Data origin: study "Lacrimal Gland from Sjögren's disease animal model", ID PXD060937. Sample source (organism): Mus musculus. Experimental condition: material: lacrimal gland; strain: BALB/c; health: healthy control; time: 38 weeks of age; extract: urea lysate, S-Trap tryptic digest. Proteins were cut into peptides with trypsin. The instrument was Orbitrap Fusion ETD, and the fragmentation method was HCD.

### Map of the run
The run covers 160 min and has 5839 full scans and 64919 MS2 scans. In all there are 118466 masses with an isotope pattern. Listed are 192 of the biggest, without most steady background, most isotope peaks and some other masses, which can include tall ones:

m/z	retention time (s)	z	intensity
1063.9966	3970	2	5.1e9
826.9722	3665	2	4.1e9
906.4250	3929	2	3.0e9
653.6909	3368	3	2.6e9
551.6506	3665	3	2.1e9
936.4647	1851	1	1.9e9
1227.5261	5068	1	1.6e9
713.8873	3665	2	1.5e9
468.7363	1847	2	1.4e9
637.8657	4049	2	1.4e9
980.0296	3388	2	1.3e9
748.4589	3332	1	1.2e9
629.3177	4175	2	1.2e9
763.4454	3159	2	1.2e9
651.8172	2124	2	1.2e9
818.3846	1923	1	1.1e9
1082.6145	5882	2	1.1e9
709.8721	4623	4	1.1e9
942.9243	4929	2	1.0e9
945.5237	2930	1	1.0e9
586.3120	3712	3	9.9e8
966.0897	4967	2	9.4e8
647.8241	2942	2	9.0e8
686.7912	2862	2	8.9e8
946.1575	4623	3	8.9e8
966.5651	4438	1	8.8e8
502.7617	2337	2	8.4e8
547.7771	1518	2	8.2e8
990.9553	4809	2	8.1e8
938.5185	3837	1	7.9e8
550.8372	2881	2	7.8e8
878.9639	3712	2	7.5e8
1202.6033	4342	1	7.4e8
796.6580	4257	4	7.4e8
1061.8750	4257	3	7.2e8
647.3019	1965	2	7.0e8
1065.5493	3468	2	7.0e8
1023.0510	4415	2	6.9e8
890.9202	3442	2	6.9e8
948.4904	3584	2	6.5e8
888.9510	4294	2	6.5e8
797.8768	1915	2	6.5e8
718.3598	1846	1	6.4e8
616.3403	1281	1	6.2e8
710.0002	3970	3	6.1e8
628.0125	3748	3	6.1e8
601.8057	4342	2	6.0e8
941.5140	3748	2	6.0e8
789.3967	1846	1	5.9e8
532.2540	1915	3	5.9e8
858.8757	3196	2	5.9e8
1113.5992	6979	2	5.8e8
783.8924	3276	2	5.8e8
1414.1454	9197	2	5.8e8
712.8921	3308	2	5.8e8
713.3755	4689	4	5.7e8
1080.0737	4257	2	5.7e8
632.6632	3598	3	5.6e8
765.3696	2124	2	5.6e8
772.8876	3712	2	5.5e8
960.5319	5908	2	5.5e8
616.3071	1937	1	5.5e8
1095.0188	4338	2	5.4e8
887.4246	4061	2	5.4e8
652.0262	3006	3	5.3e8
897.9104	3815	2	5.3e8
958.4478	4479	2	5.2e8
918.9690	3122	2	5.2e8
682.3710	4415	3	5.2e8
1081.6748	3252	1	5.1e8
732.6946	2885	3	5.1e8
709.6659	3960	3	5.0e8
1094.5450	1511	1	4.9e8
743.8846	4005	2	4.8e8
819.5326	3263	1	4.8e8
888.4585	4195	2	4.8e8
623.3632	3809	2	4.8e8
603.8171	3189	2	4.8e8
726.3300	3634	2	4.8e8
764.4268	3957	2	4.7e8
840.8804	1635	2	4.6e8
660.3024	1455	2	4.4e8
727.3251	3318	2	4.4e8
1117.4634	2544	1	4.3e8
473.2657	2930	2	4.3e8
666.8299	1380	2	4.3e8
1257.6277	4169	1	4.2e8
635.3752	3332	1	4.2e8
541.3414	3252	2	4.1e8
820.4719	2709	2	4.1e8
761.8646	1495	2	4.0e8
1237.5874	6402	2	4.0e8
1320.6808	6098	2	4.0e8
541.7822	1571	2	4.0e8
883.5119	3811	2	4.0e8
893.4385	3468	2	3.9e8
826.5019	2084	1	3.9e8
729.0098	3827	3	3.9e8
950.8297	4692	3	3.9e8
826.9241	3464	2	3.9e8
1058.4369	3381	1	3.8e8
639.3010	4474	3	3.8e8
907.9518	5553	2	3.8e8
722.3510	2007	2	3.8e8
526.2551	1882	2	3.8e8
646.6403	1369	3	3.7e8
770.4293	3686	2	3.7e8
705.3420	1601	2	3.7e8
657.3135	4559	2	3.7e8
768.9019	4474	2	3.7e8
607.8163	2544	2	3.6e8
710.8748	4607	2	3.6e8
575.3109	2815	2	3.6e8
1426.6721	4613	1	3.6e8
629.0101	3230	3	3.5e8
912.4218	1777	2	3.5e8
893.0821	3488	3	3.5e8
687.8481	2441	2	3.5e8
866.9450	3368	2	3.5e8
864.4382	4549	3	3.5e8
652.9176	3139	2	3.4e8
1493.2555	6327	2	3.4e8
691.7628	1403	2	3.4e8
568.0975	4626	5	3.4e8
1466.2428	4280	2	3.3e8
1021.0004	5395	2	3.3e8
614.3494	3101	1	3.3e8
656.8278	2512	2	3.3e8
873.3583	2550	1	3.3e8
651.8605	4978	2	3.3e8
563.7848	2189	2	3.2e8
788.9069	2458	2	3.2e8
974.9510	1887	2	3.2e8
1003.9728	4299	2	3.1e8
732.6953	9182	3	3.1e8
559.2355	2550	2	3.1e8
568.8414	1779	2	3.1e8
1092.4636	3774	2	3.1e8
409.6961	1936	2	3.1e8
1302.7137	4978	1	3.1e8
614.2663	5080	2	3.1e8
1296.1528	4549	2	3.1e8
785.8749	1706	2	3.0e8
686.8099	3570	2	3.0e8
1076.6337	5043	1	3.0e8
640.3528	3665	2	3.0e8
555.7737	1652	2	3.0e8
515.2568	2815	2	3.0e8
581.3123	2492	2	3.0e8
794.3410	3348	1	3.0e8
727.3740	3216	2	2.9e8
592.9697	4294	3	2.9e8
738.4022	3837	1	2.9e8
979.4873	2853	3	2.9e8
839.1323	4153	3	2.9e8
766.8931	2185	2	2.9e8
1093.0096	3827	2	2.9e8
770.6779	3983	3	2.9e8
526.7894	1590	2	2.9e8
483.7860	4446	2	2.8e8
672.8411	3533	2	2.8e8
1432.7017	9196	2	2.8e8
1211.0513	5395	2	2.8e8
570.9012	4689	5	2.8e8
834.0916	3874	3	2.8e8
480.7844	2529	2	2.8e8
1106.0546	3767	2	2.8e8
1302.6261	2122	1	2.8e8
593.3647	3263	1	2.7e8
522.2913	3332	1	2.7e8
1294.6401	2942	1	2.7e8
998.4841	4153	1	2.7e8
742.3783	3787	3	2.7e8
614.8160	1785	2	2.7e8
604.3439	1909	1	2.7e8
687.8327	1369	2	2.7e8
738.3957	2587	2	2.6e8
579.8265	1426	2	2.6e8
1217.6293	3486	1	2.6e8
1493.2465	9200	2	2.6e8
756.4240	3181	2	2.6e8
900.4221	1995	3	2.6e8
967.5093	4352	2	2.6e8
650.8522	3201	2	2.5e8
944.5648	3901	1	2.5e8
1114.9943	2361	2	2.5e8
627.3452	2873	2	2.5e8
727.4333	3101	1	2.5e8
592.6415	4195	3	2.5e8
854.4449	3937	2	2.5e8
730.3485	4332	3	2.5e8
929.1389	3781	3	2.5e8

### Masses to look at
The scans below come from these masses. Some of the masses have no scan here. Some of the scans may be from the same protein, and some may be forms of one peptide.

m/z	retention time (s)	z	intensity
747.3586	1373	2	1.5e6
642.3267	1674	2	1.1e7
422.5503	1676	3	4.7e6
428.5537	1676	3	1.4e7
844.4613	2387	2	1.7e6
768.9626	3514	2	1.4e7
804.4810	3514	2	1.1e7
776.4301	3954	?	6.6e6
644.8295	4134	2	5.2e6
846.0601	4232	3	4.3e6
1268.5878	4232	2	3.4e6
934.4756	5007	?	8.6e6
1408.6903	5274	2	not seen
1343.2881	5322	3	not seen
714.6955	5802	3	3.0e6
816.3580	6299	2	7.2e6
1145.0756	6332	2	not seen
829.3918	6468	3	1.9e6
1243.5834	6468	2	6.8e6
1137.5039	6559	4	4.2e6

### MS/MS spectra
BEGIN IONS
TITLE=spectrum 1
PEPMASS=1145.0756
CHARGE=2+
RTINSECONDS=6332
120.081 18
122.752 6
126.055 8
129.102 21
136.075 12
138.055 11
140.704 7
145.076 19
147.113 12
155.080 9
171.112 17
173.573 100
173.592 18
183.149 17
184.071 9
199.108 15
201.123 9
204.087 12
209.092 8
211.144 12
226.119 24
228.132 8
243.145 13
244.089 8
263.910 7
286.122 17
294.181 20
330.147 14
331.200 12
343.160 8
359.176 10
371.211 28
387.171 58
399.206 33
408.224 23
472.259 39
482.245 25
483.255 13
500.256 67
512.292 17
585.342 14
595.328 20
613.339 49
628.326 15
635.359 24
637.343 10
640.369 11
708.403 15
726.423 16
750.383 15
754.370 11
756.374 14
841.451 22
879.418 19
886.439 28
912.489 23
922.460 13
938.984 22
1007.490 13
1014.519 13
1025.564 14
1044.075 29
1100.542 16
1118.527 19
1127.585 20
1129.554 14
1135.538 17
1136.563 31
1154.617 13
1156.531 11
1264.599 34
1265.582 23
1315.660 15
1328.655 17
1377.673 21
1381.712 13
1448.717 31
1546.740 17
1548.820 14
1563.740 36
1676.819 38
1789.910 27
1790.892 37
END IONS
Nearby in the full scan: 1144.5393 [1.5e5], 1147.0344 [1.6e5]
Top candidate: TPMGIILDALEQQEDNINKF 0.99
Source protein: PRA1 family protein 3 (Arl6ip5, Q8R5J9)
Matched peaks: 500.256 -> b5 | 387.171 -> b4 | 613.339 -> b6 | 472.259 -> a5 | 1676.819 -> y14 | 1563.740 -> y13 | 1264.599 -> y10 | 399.206 -> internal PMGI | 1136.563 -> precursor-NH3++ | 1448.717 -> y12 | 886.439 -> y15-H2O++ | 1789.910 -> y15 | 482.245 -> b5-H2O | 635.359 -> y5 | 912.489 -> b9 | 408.224 -> y3 | 841.451 -> b8 | 1377.673 -> y11 | 595.328 -> b6-H2O | 294.181 -> y2 | 1118.527 -> y9-NH3 | 879.418 -> y7 | 120.081 -> imm F | 286.122 -> internal PMG | 171.112 -> a2 | 1135.538 -> y9 | 512.292 -> internal PMGII | 726.423 -> b7 | 750.383 -> y6 | 199.108 -> b2 | 708.403 -> b7-H2O | 1025.564 -> b10 | 585.342 -> a6 | 330.147 -> b3 | 1154.617 -> b11 | 1007.490 -> y8 | 243.145 -> internal NK | 359.176 -> a4 | 343.160 -> internal DNI

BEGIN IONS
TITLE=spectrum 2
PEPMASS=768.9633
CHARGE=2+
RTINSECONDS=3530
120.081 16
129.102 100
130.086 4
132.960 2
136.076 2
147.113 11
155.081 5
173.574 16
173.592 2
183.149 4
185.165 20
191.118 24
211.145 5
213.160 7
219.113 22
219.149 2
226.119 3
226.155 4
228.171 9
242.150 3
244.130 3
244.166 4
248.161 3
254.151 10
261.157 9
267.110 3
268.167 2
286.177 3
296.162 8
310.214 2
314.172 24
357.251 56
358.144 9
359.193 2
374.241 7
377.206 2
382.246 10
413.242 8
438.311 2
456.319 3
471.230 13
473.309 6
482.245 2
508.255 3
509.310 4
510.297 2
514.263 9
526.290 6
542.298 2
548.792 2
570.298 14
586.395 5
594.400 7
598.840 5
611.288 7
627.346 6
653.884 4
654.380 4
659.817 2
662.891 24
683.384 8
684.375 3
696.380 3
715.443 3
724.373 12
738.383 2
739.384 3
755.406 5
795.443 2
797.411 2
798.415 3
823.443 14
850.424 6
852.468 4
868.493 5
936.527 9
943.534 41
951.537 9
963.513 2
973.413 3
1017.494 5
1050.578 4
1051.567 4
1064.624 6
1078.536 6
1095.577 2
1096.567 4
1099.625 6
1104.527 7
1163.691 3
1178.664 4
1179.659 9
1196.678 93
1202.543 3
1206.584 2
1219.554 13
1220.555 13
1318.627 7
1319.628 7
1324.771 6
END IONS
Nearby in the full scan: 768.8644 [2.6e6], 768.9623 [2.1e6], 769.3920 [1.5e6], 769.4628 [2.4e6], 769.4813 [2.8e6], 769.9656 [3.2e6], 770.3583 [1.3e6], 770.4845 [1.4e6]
Top candidate: IVKPGVPMEIVLNK 0.99
Source protein: Hypoxia up-regulated protein 1 (Hyou1, Q9JKR6)
Matched peaks: 129.102 -> y1-H2O | 1196.678 -> y11 | 943.534 -> y8 | 662.891 -> y12++ | 185.165 -> a2 | 570.298 -> internal PMEIV | 471.230 -> internal PMEI | 147.113 -> y1 | 254.151 -> internal PGV | 382.246 -> internal VKPG | 358.144 -> internal PME | 261.157 -> y2 | 951.537 -> b9 | 1179.659 -> y11-NH3 | 683.384 -> internal PMEIVL | 374.241 -> y3 | 213.160 -> b2 | 611.288 -> internal PGVPME | 594.400 -> b6 | 1064.624 -> b10 | 1324.771 -> y12 | 473.309 -> y4 | 1099.625 -> y10 | 598.840 -> y11++ | 586.395 -> y5 | 654.380 -> y12-NH3++ | 1178.664 -> y11-H2O | 130.086 -> y1-NH3 | 653.884 -> y12-H2O++ | 244.130 -> y2-NH3 | 1163.691 -> b11 | 715.443 -> y6 | 438.311 -> b4 | 482.245 -> internal PGVPM

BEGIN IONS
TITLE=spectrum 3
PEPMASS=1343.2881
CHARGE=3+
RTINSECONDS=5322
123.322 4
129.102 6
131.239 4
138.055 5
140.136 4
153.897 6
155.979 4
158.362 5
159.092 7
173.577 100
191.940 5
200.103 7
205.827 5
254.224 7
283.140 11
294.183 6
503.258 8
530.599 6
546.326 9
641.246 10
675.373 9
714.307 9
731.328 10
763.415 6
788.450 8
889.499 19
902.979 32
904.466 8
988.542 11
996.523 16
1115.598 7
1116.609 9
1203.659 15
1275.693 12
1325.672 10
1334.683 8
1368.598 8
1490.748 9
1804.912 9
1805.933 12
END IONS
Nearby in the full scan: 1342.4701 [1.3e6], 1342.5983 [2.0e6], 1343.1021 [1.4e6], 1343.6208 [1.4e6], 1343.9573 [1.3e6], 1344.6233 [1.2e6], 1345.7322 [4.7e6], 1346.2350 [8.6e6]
Top candidate: QAIDDDC(mmts)NQTGQMTAGLLDWPQGTFASQVTLEGDKVK at M+1 0.60; alternatively something else 0.40
Source protein: Electron transfer flavoprotein subunit beta (Etfb, Q9DCW4), if the peptide is right
Matched peaks: 902.979 -> y17++ | 889.499 -> y8 | 1203.659 -> y11 | 283.140 -> internal PQG | 641.246 -> b6-NH3 | 1116.609 -> y10 | 675.373 -> y6 | 546.326 -> y5 | 788.450 -> y7 | 159.092 -> imm W | 200.103 -> b2 | 129.102 -> y1-H2O

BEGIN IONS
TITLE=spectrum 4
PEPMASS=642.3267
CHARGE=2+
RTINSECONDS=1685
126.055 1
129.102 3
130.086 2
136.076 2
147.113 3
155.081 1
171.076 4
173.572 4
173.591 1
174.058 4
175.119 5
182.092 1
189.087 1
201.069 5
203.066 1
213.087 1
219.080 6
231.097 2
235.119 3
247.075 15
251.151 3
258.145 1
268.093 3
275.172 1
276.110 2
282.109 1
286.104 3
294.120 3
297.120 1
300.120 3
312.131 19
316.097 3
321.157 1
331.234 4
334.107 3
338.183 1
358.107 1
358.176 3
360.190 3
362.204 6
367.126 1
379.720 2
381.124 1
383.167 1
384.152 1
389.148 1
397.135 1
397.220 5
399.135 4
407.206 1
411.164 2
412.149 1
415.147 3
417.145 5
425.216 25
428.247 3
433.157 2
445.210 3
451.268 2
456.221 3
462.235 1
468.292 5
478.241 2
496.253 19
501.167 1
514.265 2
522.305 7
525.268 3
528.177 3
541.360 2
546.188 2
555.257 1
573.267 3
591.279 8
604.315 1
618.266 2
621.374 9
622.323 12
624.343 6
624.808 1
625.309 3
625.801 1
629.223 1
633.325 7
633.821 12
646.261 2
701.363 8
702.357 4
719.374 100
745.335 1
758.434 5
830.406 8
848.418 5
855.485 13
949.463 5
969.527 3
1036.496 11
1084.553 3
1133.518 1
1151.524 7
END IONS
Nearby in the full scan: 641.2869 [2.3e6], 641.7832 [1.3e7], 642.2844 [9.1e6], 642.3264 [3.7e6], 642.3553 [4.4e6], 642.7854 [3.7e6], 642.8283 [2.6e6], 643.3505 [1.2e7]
Top candidate: QADNPHVALYR 0.99
Source protein: Hypoxia up-regulated protein 1 (Hyou1, Q9JKR6)
Matched peaks: 855.485 -> y7 | 633.821 -> precursor-NH3++ | 621.374 -> y5 | 522.305 -> y4 | 633.325 -> precursor-H2O++ | 758.434 -> y6 | 175.119 -> y1 | 1084.553 -> y9 | 428.247 -> y7++ | 969.527 -> y8 | 646.261 -> b6-NH3 | 379.720 -> y6++ | 136.076 -> imm Y | 451.268 -> y3 | 411.164 -> b4-H2O | 297.120 -> b3-H2O | 338.183 -> y2 | 745.335 -> b7-NH3 | 182.092 -> b2-H2O | 412.149 -> b4-NH3 | 321.157 -> y2-NH3
Another precursor seems to contribute: MDSTEPPYSQK (2+, m/z 641.78): 147.113 -> y1 | 247.075 -> b2 | 275.172 -> y2 | 334.107 -> b3 | 362.204 -> y3 | 525.268 -> y4 | 622.323 -> y5 | 719.374 -> y6 | 848.418 -> y7 | 949.463 -> y8 | 1036.496 -> y9 | 1151.524 -> y10

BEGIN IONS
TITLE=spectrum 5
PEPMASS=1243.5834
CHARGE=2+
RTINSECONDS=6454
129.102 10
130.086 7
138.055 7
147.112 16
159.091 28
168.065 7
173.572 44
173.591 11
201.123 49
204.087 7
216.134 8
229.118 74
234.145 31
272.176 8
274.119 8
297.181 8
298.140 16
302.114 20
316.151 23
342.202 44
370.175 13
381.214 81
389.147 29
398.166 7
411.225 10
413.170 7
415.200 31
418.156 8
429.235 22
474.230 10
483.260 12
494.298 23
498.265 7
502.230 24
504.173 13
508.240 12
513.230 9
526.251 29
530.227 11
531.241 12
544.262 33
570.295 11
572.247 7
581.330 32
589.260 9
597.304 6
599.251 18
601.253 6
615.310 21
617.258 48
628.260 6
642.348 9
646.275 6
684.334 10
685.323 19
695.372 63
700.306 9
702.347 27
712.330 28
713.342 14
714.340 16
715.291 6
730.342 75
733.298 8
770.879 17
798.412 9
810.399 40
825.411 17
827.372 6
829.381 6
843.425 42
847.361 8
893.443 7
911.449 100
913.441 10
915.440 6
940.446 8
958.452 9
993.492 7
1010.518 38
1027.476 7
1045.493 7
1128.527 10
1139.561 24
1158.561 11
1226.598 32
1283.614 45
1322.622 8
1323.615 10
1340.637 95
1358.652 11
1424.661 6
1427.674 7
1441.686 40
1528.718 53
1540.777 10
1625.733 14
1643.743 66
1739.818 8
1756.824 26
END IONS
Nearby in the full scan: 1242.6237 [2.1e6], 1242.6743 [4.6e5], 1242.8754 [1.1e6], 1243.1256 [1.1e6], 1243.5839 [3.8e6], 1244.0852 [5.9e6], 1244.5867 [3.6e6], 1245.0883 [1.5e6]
Top candidate: DLLSDWLDSTGGSEVTDNSIFSK 0.99
Source protein: Cysteine--tRNA ligase, cytoplasmic (Cars1, Q9ER72)
Matched peaks: 911.449 -> y8 | 1340.637 -> y13 | 381.214 -> y3 | 730.342 -> b6 | 229.118 -> b2 | 1643.743 -> y16 | 695.372 -> y6 | 1528.718 -> y15 | 201.123 -> a2 | 1283.614 -> y12 | 342.202 -> b3 | 843.425 -> b7 | 1441.686 -> y14 | 810.399 -> y7 | 1010.518 -> y9 | 544.262 -> b5 | 1226.598 -> y11 | 581.330 -> y5 | 234.145 -> y2 | 415.200 -> internal DWL | 526.251 -> b5-H2O | 389.147 -> internal SDW | 159.091 -> imm W | 712.330 -> b6-H2O | 702.347 -> a6 | 1756.824 -> y17 | 502.230 -> internal LSDW | 1139.561 -> y10 | 494.298 -> y4 | 316.151 -> internal LSD | 429.235 -> b4 | 302.114 -> internal DW | 825.411 -> b7-H2O | 147.112 -> y1 | 298.140 -> internal LSD-H2O | 1625.733 -> y16-H2O | 530.227 -> internal DWLD | 411.225 -> b4-H2O | 129.102 -> y1-H2O | 1323.615 -> y13-NH3 | 1128.527 -> b10-H2O | 958.452 -> b8 | 274.119 -> internal DW-CO | 1322.622 -> y13-H2O | 940.446 -> b8-H2O | 216.134 -> y2-H2O | 418.156 -> internal TDNS | 130.086 -> y1-NH3 | 1045.493 -> b9 | 993.492 -> y9-NH3 | 893.443 -> y8-H2O | 1027.476 -> b9-H2O | 1424.661 -> y14-NH3

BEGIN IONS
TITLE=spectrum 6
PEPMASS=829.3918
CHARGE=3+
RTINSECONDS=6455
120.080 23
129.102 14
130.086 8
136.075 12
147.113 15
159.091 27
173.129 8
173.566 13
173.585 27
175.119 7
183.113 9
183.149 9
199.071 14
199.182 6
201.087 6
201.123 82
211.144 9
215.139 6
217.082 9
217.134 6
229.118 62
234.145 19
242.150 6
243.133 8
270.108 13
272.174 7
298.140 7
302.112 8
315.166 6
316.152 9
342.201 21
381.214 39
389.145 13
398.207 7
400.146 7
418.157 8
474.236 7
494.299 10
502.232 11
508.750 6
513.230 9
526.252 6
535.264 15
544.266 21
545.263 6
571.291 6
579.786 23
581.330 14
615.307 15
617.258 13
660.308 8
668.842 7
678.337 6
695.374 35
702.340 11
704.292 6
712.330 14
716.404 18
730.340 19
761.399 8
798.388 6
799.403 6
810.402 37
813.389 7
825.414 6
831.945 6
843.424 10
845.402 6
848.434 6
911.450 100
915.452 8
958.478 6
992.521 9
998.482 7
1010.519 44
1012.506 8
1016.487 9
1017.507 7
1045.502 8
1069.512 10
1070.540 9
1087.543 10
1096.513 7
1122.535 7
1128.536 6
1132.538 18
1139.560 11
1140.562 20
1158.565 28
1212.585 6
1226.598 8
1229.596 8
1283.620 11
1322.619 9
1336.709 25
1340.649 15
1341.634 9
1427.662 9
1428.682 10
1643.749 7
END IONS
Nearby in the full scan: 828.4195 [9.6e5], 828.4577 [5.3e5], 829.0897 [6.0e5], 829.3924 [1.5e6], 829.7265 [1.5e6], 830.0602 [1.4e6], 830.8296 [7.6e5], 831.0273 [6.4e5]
Same neutral mass as scan 5, at another charge and at about the same time. Recurring here: that scan's y7, y8, y9, y10, y11, y12, y13 and y16.
Top candidate: DLLSDWLDSTGGSEVTDNSIFSK 0.99
Source protein: Cysteine--tRNA ligase, cytoplasmic (Cars1, Q9ER72)
Matched peaks: 911.450 -> y8 | 201.123 -> a2 | 229.118 -> b2 | 1010.519 -> y9 | 381.214 -> y3 | 810.402 -> y7 | 695.374 -> y6 | 159.091 -> imm W | 120.080 -> imm F | 342.201 -> b3 | 544.266 -> b5 | 234.145 -> y2 | 730.340 -> b6 | 147.113 -> y1 | 1340.649 -> y13 | 129.102 -> y1-H2O | 199.071 -> internal SE-H2O | 581.330 -> y5 | 712.330 -> b6-H2O | 389.145 -> internal SDW | 1283.620 -> y12 | 1139.560 -> y10 | 502.232 -> internal LSDW | 843.424 -> b7 | 494.299 -> y4 | 217.082 -> internal SE | 316.152 -> internal LSD | 992.521 -> y9-H2O | 1322.619 -> y13-H2O | 302.112 -> internal DW | 130.086 -> y1-NH3 | 1045.502 -> b9 | 418.157 -> internal TDNS | 1226.598 -> y11 | 1122.535 -> y10-NH3 | 298.140 -> internal LSD-H2O | 1643.749 -> y16 | 526.252 -> b5-H2O | 315.166 -> internal NSI | 825.414 -> b7-H2O | 1128.536 -> b10-H2O | 678.337 -> y6-NH3

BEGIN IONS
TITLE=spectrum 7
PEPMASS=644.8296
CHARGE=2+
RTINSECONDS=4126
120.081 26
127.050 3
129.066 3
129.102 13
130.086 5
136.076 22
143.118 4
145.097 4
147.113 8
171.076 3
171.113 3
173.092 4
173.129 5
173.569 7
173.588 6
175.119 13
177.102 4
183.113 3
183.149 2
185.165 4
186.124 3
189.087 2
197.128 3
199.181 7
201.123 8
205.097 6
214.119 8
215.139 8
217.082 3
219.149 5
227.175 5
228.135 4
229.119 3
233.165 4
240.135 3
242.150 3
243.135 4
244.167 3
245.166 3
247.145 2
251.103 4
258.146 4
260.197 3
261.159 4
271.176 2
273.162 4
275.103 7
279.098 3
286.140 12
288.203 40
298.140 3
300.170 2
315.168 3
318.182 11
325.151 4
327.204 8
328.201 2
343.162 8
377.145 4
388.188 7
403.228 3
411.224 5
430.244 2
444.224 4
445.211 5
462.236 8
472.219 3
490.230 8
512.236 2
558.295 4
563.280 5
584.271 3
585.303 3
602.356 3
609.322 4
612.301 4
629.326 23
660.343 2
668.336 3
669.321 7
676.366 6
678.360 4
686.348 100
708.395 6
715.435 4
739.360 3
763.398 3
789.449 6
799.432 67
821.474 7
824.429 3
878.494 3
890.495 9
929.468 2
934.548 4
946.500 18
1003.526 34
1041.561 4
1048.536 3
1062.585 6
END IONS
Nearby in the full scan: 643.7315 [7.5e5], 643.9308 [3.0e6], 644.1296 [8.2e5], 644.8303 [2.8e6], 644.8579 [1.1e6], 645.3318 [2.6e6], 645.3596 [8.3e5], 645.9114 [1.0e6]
Top candidate: GDLGFLGPEDLR 0.99
Source protein: Hypoxia up-regulated protein 1 (Hyou1, Q9JKR6)
Matched peaks: 686.348 -> y6 | 799.432 -> y7 | 288.203 -> y2 | 1003.526 -> y9 | 120.081 -> imm F | 629.326 -> y5 | 946.500 -> y8 | 175.119 -> y1 | 286.140 -> b3 | 318.182 -> internal LGF | 462.236 -> a5 | 201.123 -> internal DL-CO | 490.230 -> b5 | 343.162 -> b4 | 669.321 -> y6-NH3 | 205.097 -> internal GF | 612.301 -> y5-NH3 | 177.102 -> internal GF-CO | 143.118 -> internal LG-CO | 325.151 -> b4-H2O | 258.146 -> a3 | 261.159 -> internal FL | 233.165 -> internal FL-CO | 171.113 -> internal LG | 315.168 -> a4 | 585.303 -> b6-H2O | 229.119 -> internal DL | 472.219 -> b5-H2O | 668.336 -> y6-H2O | 403.228 -> y3 | 271.176 -> y2-NH3 | 929.468 -> y8-NH3

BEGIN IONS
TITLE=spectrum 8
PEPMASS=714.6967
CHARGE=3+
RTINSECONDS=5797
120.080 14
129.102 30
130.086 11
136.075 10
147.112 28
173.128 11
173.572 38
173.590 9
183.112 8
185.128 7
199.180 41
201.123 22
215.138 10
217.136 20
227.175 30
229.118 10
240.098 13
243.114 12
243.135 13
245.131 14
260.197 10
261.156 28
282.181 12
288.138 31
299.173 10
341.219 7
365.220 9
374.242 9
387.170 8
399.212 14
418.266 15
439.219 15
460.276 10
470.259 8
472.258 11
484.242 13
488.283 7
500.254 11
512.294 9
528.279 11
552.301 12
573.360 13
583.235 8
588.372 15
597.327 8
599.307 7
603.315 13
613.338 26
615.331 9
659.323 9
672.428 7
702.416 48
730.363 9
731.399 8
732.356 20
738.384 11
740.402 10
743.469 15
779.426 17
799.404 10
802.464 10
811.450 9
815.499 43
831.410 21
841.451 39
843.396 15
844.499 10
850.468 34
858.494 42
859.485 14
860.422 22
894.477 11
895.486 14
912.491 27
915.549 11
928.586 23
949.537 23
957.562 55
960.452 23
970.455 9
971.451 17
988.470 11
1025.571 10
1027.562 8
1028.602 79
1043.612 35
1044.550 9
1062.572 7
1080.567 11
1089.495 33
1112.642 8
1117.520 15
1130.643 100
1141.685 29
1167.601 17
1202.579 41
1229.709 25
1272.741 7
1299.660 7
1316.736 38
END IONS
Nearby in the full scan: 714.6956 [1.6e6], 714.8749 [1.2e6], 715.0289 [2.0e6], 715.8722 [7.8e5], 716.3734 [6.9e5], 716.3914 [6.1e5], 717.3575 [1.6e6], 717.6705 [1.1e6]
Compared with scan 1, this peptide measures about 147.07 Da lighter. Shared peaks include scan 1's b4, b5, b6, b8, b9 and b10. Shifted by that mass: that scan's y2 to 147.112 (y1 here), y3 to 261.156 (y2 here), y5 to 488.283 (y4 here), y6 to 603.315 (y5 here), y7 to 732.356 (y6 here).
Top candidate: TPMGIILDALEQQEDNINK 0.99
Source protein: PRA1 family protein 3 (Arl6ip5, Q8R5J9)
Matched peaks: 841.451 -> b8 | 129.102 -> y1-H2O | 261.156 -> y2 | 147.112 -> y1 | 912.491 -> b9 | 613.338 -> b6 | 732.356 -> y6 | 971.451 -> y8-NH3 | 1117.520 -> y9 | 603.315 -> y5 | 988.470 -> y8 | 894.477 -> b9-H2O | 500.254 -> b5 | 130.086 -> y1-NH3 | 472.258 -> a5 | 1025.571 -> b10 | 374.242 -> y3 | 970.455 -> y8-H2O | 387.170 -> b4 | 488.283 -> y4
Another precursor seems to contribute: ILLEETAMYFAK (2+, m/z 714.87): 227.175 -> b2 | 365.220 -> y3 | 528.279 -> y4 | 659.323 -> y5 | 730.363 -> y6 | 831.410 -> y7 | 960.452 -> y8 | 1089.495 -> y9 | 1202.579 -> y10

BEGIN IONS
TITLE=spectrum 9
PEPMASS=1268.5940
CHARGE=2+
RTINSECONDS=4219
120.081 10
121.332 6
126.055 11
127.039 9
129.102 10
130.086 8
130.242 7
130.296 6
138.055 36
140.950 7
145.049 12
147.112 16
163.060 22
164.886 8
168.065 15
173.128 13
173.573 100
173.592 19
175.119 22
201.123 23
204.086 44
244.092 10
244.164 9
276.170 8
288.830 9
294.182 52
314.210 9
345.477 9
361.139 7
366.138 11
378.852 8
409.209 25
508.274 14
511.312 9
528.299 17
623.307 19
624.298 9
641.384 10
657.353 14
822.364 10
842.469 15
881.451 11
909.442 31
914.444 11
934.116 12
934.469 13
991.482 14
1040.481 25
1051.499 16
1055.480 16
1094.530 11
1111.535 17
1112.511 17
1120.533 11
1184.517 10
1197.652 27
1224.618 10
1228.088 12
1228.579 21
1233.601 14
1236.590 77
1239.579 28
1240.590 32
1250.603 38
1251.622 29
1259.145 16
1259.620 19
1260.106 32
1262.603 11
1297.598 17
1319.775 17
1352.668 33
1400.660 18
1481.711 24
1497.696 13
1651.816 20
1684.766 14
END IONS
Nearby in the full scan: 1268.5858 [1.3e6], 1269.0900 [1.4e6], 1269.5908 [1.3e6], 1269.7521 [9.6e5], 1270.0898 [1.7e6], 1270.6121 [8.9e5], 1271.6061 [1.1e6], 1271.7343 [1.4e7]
Top candidate: TVLSANADHMAQIEGLM(ox)DDVDFK 0.90
Source protein: Hypoxia up-regulated protein 1 (Hyou1, Q9JKR6)
Matched peaks: 1236.590 -> precursor-CH4SO++ | 294.182 -> y2 | 1352.668 -> b13 | 1240.590 -> b12 isotope | 909.442 -> b9 | 1239.579 -> b12 | 409.209 -> y3 | 1040.481 -> b10 | 1481.711 -> b14 | 201.123 -> b2 | 1651.816 -> b16 | 623.307 -> y5 | 1111.535 -> b11 | 1297.598 -> y11 | 147.112 -> y1 | 1055.480 -> y9 | 508.274 -> y4 | 657.353 -> b7 | 1233.601 -> y11-CH4SO | 173.128 -> a2 | 881.451 -> a9 | 1184.517 -> y10 | 129.102 -> y1-H2O | 120.081 -> imm F | 314.210 -> b3 | 276.170 -> y2-H2O | 130.086 -> y1-NH3

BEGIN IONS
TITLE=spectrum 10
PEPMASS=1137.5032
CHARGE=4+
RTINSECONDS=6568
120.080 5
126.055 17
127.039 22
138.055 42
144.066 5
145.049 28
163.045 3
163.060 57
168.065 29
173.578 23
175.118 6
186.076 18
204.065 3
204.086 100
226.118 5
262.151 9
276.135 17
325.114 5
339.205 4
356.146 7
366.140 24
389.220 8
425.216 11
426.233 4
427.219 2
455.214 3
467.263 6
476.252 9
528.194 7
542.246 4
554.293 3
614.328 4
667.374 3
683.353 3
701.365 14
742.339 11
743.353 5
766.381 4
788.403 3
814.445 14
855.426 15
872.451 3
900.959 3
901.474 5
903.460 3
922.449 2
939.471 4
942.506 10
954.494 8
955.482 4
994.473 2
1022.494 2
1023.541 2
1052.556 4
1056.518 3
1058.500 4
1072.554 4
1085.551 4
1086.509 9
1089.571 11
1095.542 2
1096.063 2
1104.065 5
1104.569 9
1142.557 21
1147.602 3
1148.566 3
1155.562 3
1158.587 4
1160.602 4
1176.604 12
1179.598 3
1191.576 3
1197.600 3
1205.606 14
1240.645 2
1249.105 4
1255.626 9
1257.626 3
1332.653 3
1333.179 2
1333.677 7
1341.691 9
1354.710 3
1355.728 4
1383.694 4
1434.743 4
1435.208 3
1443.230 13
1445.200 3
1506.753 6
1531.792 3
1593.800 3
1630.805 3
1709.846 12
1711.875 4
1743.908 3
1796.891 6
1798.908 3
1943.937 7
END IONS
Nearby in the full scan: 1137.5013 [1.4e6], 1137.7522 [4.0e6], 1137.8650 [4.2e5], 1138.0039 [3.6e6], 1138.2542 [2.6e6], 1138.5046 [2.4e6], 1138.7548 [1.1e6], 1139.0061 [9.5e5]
Top candidate: FQISPQLQFSPEEVLGMVLN(HexNAc2Hex9)YSR 0.90
Source protein: Hypoxia up-regulated protein 1 (Hyou1, Q9JKR6)
Matched peaks: 204.086 -> HexNAc oxonium | 138.055 -> HexNAc fragment oxonium | 168.065 -> HexNAc-2H2O oxonium | 366.140 -> HexHexNAc oxonium | 186.076 -> HexNAc-H2O oxonium | 276.135 -> b2 | 814.445 -> b7 | 701.365 -> b6 | 1443.230 -> Y1++ | 1176.604 -> b10 | 425.216 -> y3 | 1089.571 -> b9 | 942.506 -> b8 | 476.252 -> b4 | 262.151 -> y2 | 1341.691 -> Y0++ | 1104.569 -> y19++ isotope | 389.220 -> b3 | 528.194 -> Hex2HexNAc oxonium | 356.146 -> internal PEE | 175.118 -> y1 | 1506.753 -> y13 | 467.263 -> internal PQLQ | 1104.065 -> y19++ | 120.080 -> imm F | 226.118 -> internal PQ | 144.066 -> HexNAc fragment oxonium | 1072.554 -> b9-NH3 | 339.205 -> internal PQL | 939.471 -> y8 | 1158.587 -> b10-H2O | 1052.556 -> y9 | 614.328 -> internal PQLQF | 426.233 -> internal QISP | 1593.800 -> y14 | 788.403 -> y14-H2O++ | 1743.908 -> b15 | 455.214 -> internal PEEV | 1630.805 -> b14 | 683.353 -> b6-H2O | 922.449 -> y8-NH3 | 1095.542 -> y19-NH3++

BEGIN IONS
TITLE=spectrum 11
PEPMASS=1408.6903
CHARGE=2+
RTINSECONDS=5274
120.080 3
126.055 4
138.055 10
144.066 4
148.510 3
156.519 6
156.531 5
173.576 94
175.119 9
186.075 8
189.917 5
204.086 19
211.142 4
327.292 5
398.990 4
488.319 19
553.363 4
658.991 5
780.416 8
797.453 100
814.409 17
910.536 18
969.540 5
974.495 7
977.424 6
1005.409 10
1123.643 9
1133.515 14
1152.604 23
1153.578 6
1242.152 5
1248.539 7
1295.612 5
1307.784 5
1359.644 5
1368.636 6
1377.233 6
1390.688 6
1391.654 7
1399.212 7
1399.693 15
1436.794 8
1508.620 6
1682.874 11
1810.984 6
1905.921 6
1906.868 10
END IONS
Top candidate: FWEEEFHKDMEALNVLPPDVLTR at M+1 0.90
Source protein: Cysteine--tRNA ligase, cytoplasmic (Cars1, Q9ER72)
Matched peaks: 797.453 -> y7 | 488.319 -> y4 | 910.536 -> y8 | 1399.693 -> precursor-NH3++ | 1133.515 -> b8 | 1682.874 -> y15 | 1005.409 -> b7 | 175.119 -> y1 | 1123.643 -> y10 | 1436.794 -> y13 | 780.416 -> y7-NH3 | 1248.539 -> b9 | 1399.212 -> precursor-H2O++ | 1810.984 -> y16 | 1508.620 -> b11 | 1307.784 -> y12 | 211.142 -> internal LP | 120.080 -> imm F

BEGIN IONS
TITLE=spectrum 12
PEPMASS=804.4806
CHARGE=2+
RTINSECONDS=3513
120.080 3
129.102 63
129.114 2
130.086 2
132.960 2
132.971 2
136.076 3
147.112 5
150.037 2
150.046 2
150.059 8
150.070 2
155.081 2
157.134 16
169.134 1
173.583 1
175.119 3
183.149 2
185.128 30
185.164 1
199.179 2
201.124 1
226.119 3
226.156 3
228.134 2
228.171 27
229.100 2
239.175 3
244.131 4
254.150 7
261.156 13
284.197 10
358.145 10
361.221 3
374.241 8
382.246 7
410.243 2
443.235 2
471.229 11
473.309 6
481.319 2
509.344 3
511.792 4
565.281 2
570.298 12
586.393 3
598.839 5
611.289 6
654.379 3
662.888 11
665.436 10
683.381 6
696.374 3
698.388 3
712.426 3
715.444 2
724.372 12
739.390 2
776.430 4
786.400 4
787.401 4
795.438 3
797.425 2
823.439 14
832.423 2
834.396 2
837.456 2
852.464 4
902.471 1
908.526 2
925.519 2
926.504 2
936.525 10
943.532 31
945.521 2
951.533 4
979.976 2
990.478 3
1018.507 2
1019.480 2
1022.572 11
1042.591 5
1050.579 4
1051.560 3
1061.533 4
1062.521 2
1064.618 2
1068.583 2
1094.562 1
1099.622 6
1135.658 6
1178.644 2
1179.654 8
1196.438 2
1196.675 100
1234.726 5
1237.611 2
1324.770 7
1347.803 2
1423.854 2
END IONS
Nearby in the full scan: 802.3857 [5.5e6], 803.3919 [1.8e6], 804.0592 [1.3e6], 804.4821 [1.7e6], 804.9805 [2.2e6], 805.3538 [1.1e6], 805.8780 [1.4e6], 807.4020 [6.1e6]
Against scan 2, this peptide measures about 71.03 Da heavier. The two peak together, so the shorter may have broken off the longer in the ion source. Recurring here: that scan's y5, y6, y8, y10, y11, y11++, y12 and y12++. Shifted by that mass: scan 2's b2 to 284.197 (b3 here), b4 to 509.344 (b5 here), b6 to 665.436 (b7 here), b9 to 1022.572 (b10 here), b10 to 1135.658 (b11 here).
Top candidate: AIVKPGVPMEIVLNK 0.99
Source protein: Hypoxia up-regulated protein 1 (Hyou1, Q9JKR6)
Matched peaks: 1196.675 -> y11 | 129.102 -> y1-H2O | 943.532 -> y8 | 185.128 -> b2 | 228.171 -> internal VK | 157.134 -> a2 | 261.156 -> y2 | 570.298 -> internal PMEIV | 1022.572 -> b10 | 471.229 -> internal PMEI | 662.888 -> y12++ | 665.436 -> b7 | 284.197 -> b3 | 358.145 -> internal PME | 374.241 -> y3 | 1179.654 -> y11-NH3 | 382.246 -> internal VKPG | 1324.770 -> y12 | 254.150 -> internal PGV | 1135.658 -> b11 | 1099.622 -> y10 | 611.289 -> internal PGVPME | 473.309 -> y4 | 683.381 -> internal PMEIVL | 1042.591 -> y9 | 1234.726 -> b12 | 598.839 -> y11++ | 147.112 -> y1 | 511.792 -> b10++ | 244.131 -> y2-NH3 | 586.393 -> y5 | 226.156 -> internal KP | 712.426 -> y13++ | 654.379 -> y12-NH3++ | 509.344 -> b5 | 155.081 -> internal PG | 228.134 -> internal LN | 130.086 -> y1-NH3 | 1347.803 -> b13 | 925.519 -> y8-H2O | 229.100 -> internal PM | 926.504 -> y8-NH3 | 715.444 -> y6

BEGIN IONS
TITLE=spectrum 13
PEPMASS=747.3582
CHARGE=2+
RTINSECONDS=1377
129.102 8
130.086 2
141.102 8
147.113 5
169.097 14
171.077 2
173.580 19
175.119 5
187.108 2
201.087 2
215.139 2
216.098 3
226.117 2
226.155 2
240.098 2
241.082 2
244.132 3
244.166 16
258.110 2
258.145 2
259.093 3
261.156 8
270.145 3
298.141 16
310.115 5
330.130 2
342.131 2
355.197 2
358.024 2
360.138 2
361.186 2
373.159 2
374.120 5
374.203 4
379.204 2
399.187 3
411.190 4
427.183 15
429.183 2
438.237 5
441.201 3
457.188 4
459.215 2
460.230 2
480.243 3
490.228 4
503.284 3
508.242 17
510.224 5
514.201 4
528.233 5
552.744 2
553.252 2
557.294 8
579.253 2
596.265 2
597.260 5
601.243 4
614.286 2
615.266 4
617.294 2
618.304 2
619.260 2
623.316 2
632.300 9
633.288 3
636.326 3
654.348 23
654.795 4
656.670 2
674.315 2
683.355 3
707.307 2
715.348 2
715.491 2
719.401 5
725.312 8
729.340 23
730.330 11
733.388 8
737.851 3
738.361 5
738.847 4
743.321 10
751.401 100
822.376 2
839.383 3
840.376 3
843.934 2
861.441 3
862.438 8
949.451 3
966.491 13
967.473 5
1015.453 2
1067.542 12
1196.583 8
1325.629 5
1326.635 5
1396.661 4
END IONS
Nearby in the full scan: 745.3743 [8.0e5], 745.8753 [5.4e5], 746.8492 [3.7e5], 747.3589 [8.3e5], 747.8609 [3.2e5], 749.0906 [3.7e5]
Top candidate: PAEETSQPPPSEPK 0.99
Source protein: Hypoxia up-regulated protein 1 (Hyou1, Q9JKR6)
Matched peaks: 751.401 -> y7 | 654.348 -> y6 | 508.242 -> internal PPPSE | 298.141 -> b3 | 244.166 -> y2 | 427.183 -> b4 | 169.097 -> b2 | 966.491 -> y9 | 1067.542 -> y10 | 743.321 -> b7 | 557.294 -> y5 | 141.102 -> a2 | 862.438 -> y8-NH3 | 733.388 -> y7-H2O | 725.312 -> b7-H2O | 129.102 -> y1-H2O | 1196.583 -> y11 | 528.233 -> b5 | 1326.635 -> y12 isotope | 1325.629 -> y12 | 597.260 -> b6-H2O | 510.224 -> b5-H2O | 738.361 -> precursor-H2O++ | 147.113 -> y1 | 738.847 -> precursor-NH3++ | 1396.661 -> y13 | 411.190 -> internal PPSE | 615.266 -> b6 | 840.376 -> b8 | 399.187 -> a4 | 861.441 -> y8-H2O | 216.098 -> internal SQ | 270.145 -> a3 | 259.093 -> internal EE | 226.117 -> internal QP | 241.082 -> internal EE-H2O | 355.197 -> y3-H2O | 201.087 -> internal AE | 226.155 -> y2-H2O | 130.086 -> y1-NH3 | 330.130 -> internal AEE

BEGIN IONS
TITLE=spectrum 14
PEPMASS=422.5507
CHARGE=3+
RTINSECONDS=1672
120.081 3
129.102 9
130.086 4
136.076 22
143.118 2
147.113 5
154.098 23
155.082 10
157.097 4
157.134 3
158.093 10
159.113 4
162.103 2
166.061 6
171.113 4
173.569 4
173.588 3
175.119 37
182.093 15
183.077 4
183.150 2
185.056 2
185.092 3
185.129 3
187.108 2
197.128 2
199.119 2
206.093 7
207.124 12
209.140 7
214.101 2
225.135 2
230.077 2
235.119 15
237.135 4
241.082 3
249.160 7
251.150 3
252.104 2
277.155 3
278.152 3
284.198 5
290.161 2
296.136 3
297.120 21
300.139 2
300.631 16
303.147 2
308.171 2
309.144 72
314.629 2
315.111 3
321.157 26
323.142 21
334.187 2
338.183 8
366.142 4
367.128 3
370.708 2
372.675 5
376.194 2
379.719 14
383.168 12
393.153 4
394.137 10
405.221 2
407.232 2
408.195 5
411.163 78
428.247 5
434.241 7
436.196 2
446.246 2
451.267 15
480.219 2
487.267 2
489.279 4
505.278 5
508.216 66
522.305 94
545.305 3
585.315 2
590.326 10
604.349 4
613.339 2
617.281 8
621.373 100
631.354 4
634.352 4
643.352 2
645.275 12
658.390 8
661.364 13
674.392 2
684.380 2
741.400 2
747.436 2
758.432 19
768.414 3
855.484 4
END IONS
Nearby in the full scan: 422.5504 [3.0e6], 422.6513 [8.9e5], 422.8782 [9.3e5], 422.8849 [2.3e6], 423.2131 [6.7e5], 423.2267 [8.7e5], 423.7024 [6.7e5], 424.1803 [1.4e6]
Compared with scan 4, the neutral mass is about 18.01 Da lighter. Shared peaks include that scan's y2, y3, y4, y5, y6, y6++, y7 and y7++.
Top candidate: QAD(-h2o)NPHVALYR 0.90
Source protein: Hypoxia up-regulated protein 1 (Hyou1, Q9JKR6)
Matched peaks: 621.373 -> y5 | 522.305 -> y4 | 411.163 -> b4 | 508.216 -> b5 | 175.119 -> y1 | 321.157 -> y2-NH3 | 136.076 -> imm Y | 323.142 -> b6++ | 297.120 -> b3 | 758.432 -> y6 | 235.119 -> internal PH | 451.267 -> y3 | 182.093 -> b2-H2O | 379.719 -> y6++ | 645.275 -> b6 | 383.168 -> a4 | 207.124 -> internal PH-CO | 158.093 -> y1-NH3 | 394.137 -> b4-NH3 | 617.281 -> a6 | 338.183 -> y2 | 209.140 -> internal HV-CO | 249.160 -> internal LY-CO | 434.241 -> y3-NH3 | 428.247 -> y7++ | 408.195 -> b8++ | 505.278 -> y4-NH3 | 372.675 -> b7++ | 284.198 -> internal VAL | 183.077 -> b2-NH3 | 855.484 -> y7 | 237.135 -> internal HV | 171.113 -> internal VA | 393.153 -> b4-H2O | 604.349 -> y5-NH3 | 157.134 -> internal AL-CO | 185.129 -> internal AL | 277.155 -> internal LY | 143.118 -> internal VA-CO | 314.629 -> b6-NH3++ | 480.219 -> a5 | 308.171 -> internal HVA | 334.187 -> internal PHV | 741.400 -> y6-NH3

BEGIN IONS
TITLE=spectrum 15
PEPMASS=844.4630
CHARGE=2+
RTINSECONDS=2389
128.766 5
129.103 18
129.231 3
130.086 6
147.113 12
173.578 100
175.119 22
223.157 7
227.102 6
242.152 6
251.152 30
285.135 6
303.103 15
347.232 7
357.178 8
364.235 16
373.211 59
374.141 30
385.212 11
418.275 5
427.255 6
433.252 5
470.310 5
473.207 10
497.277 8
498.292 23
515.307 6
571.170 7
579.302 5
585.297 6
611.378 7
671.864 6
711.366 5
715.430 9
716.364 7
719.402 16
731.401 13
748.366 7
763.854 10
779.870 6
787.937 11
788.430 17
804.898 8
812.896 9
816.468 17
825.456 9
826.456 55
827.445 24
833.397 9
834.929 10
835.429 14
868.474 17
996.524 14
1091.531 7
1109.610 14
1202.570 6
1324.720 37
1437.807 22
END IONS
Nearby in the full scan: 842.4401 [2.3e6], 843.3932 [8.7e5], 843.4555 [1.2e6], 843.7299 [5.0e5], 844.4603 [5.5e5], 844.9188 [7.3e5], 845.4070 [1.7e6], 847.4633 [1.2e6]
Top candidate: LHISQLQHENSILR 0.99
Source protein: Dynactin subunit 1 (Dctn1, E9Q586)
Matched peaks: 1324.720 -> y11 | 251.152 -> b2 | 1437.807 -> y12 | 175.119 -> y1 | 868.474 -> y7 | 719.402 -> y12++ | 364.235 -> b3 | 1109.610 -> y9 | 996.524 -> y8 | 731.401 -> y6 | 787.937 -> y13++ | 223.157 -> a2 | 470.310 -> y4-H2O | 433.252 -> b4-H2O

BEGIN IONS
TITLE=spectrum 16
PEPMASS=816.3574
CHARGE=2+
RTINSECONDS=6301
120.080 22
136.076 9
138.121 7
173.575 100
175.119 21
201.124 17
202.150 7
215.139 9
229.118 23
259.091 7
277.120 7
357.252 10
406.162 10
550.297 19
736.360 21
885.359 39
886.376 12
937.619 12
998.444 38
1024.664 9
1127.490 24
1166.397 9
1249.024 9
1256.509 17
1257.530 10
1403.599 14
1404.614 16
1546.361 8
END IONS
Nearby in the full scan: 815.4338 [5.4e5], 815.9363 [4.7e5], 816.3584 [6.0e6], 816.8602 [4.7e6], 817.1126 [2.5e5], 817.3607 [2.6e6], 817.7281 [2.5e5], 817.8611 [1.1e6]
Top candidate: VEFEELC(mmts)ADLFDR 0.99
Source protein: Hypoxia up-regulated protein 1 (Hyou1, Q9JKR6)
Matched peaks: 885.359 -> y7 | 998.444 -> y8 | 1127.490 -> y9 | 229.118 -> b2 | 120.080 -> imm F | 736.360 -> y6 | 175.119 -> y1 | 550.297 -> y4 | 201.124 -> a2 | 1403.599 -> y11 | 406.162 -> internal EFE | 259.091 -> internal EE | 277.120 -> internal EF

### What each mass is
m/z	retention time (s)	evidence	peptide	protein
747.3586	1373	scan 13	PAEETSQPPPSEPK	Hyou1
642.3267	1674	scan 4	QADNPHVALYR	Hyou1
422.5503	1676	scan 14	QAD(-h2o)NPHVALYR	Hyou1
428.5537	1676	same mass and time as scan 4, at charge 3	QADNPHVALYR	Hyou1
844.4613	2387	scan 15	LHISQLQHENSILR	Dctn1
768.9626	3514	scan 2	IVKPGVPMEIVLNK	Hyou1
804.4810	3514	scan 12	AIVKPGVPMEIVLNK	Hyou1
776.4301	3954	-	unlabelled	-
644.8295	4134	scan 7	GDLGFLGPEDLR	Hyou1
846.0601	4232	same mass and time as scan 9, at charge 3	TVLSANADHMAQIEGLM(ox)DDVDFK	Hyou1
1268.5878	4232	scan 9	TVLSANADHMAQIEGLM(ox)DDVDFK	Hyou1
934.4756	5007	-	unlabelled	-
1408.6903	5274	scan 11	FWEEEFHKDMEALNVLPPDVLTR at M+1	Cars1
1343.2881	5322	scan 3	QAIDDDC(mmts)NQTGQMTAGLLDWPQGTFASQVTLEGDKVK at M+1 (uncertain)	Etfb, if the peptide is right
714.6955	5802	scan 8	TPMGIILDALEQQEDNINK	Arl6ip5
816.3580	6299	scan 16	VEFEELC(mmts)ADLFDR	Hyou1
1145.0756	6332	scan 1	TPMGIILDALEQQEDNINKF	Arl6ip5
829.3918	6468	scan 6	DLLSDWLDSTGGSEVTDNSIFSK	Cars1
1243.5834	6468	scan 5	DLLSDWLDSTGGSEVTDNSIFSK	Cars1
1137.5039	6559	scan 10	FQISPQLQFSPEEVLGMVLN(HexNAc2Hex9)YSR	Hyou1

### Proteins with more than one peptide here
- Scans 1 and 8: 2 peptides of PRA1 family protein 3 (Arl6ip5, Q8R5J9). These scans cover residues 160-179 of its 188 residues.
- Scans 2, 4, 7, 9, 10, 12, 13, 14 and 16: 8 peptides of Hypoxia up-regulated protein 1 (Hyou1, Q9JKR6). These scans cover residues 48-62, 107-117, 136-158, 318-340, 346-358, 498-509 and 629-642 of its 999 residues.
- Scans 5, 6 and 11: 2 peptides of Cysteine--tRNA ligase, cytoplasmic (Cars1, Q9ER72). These scans cover residues 275-297 and 301-323 of its 831 residues.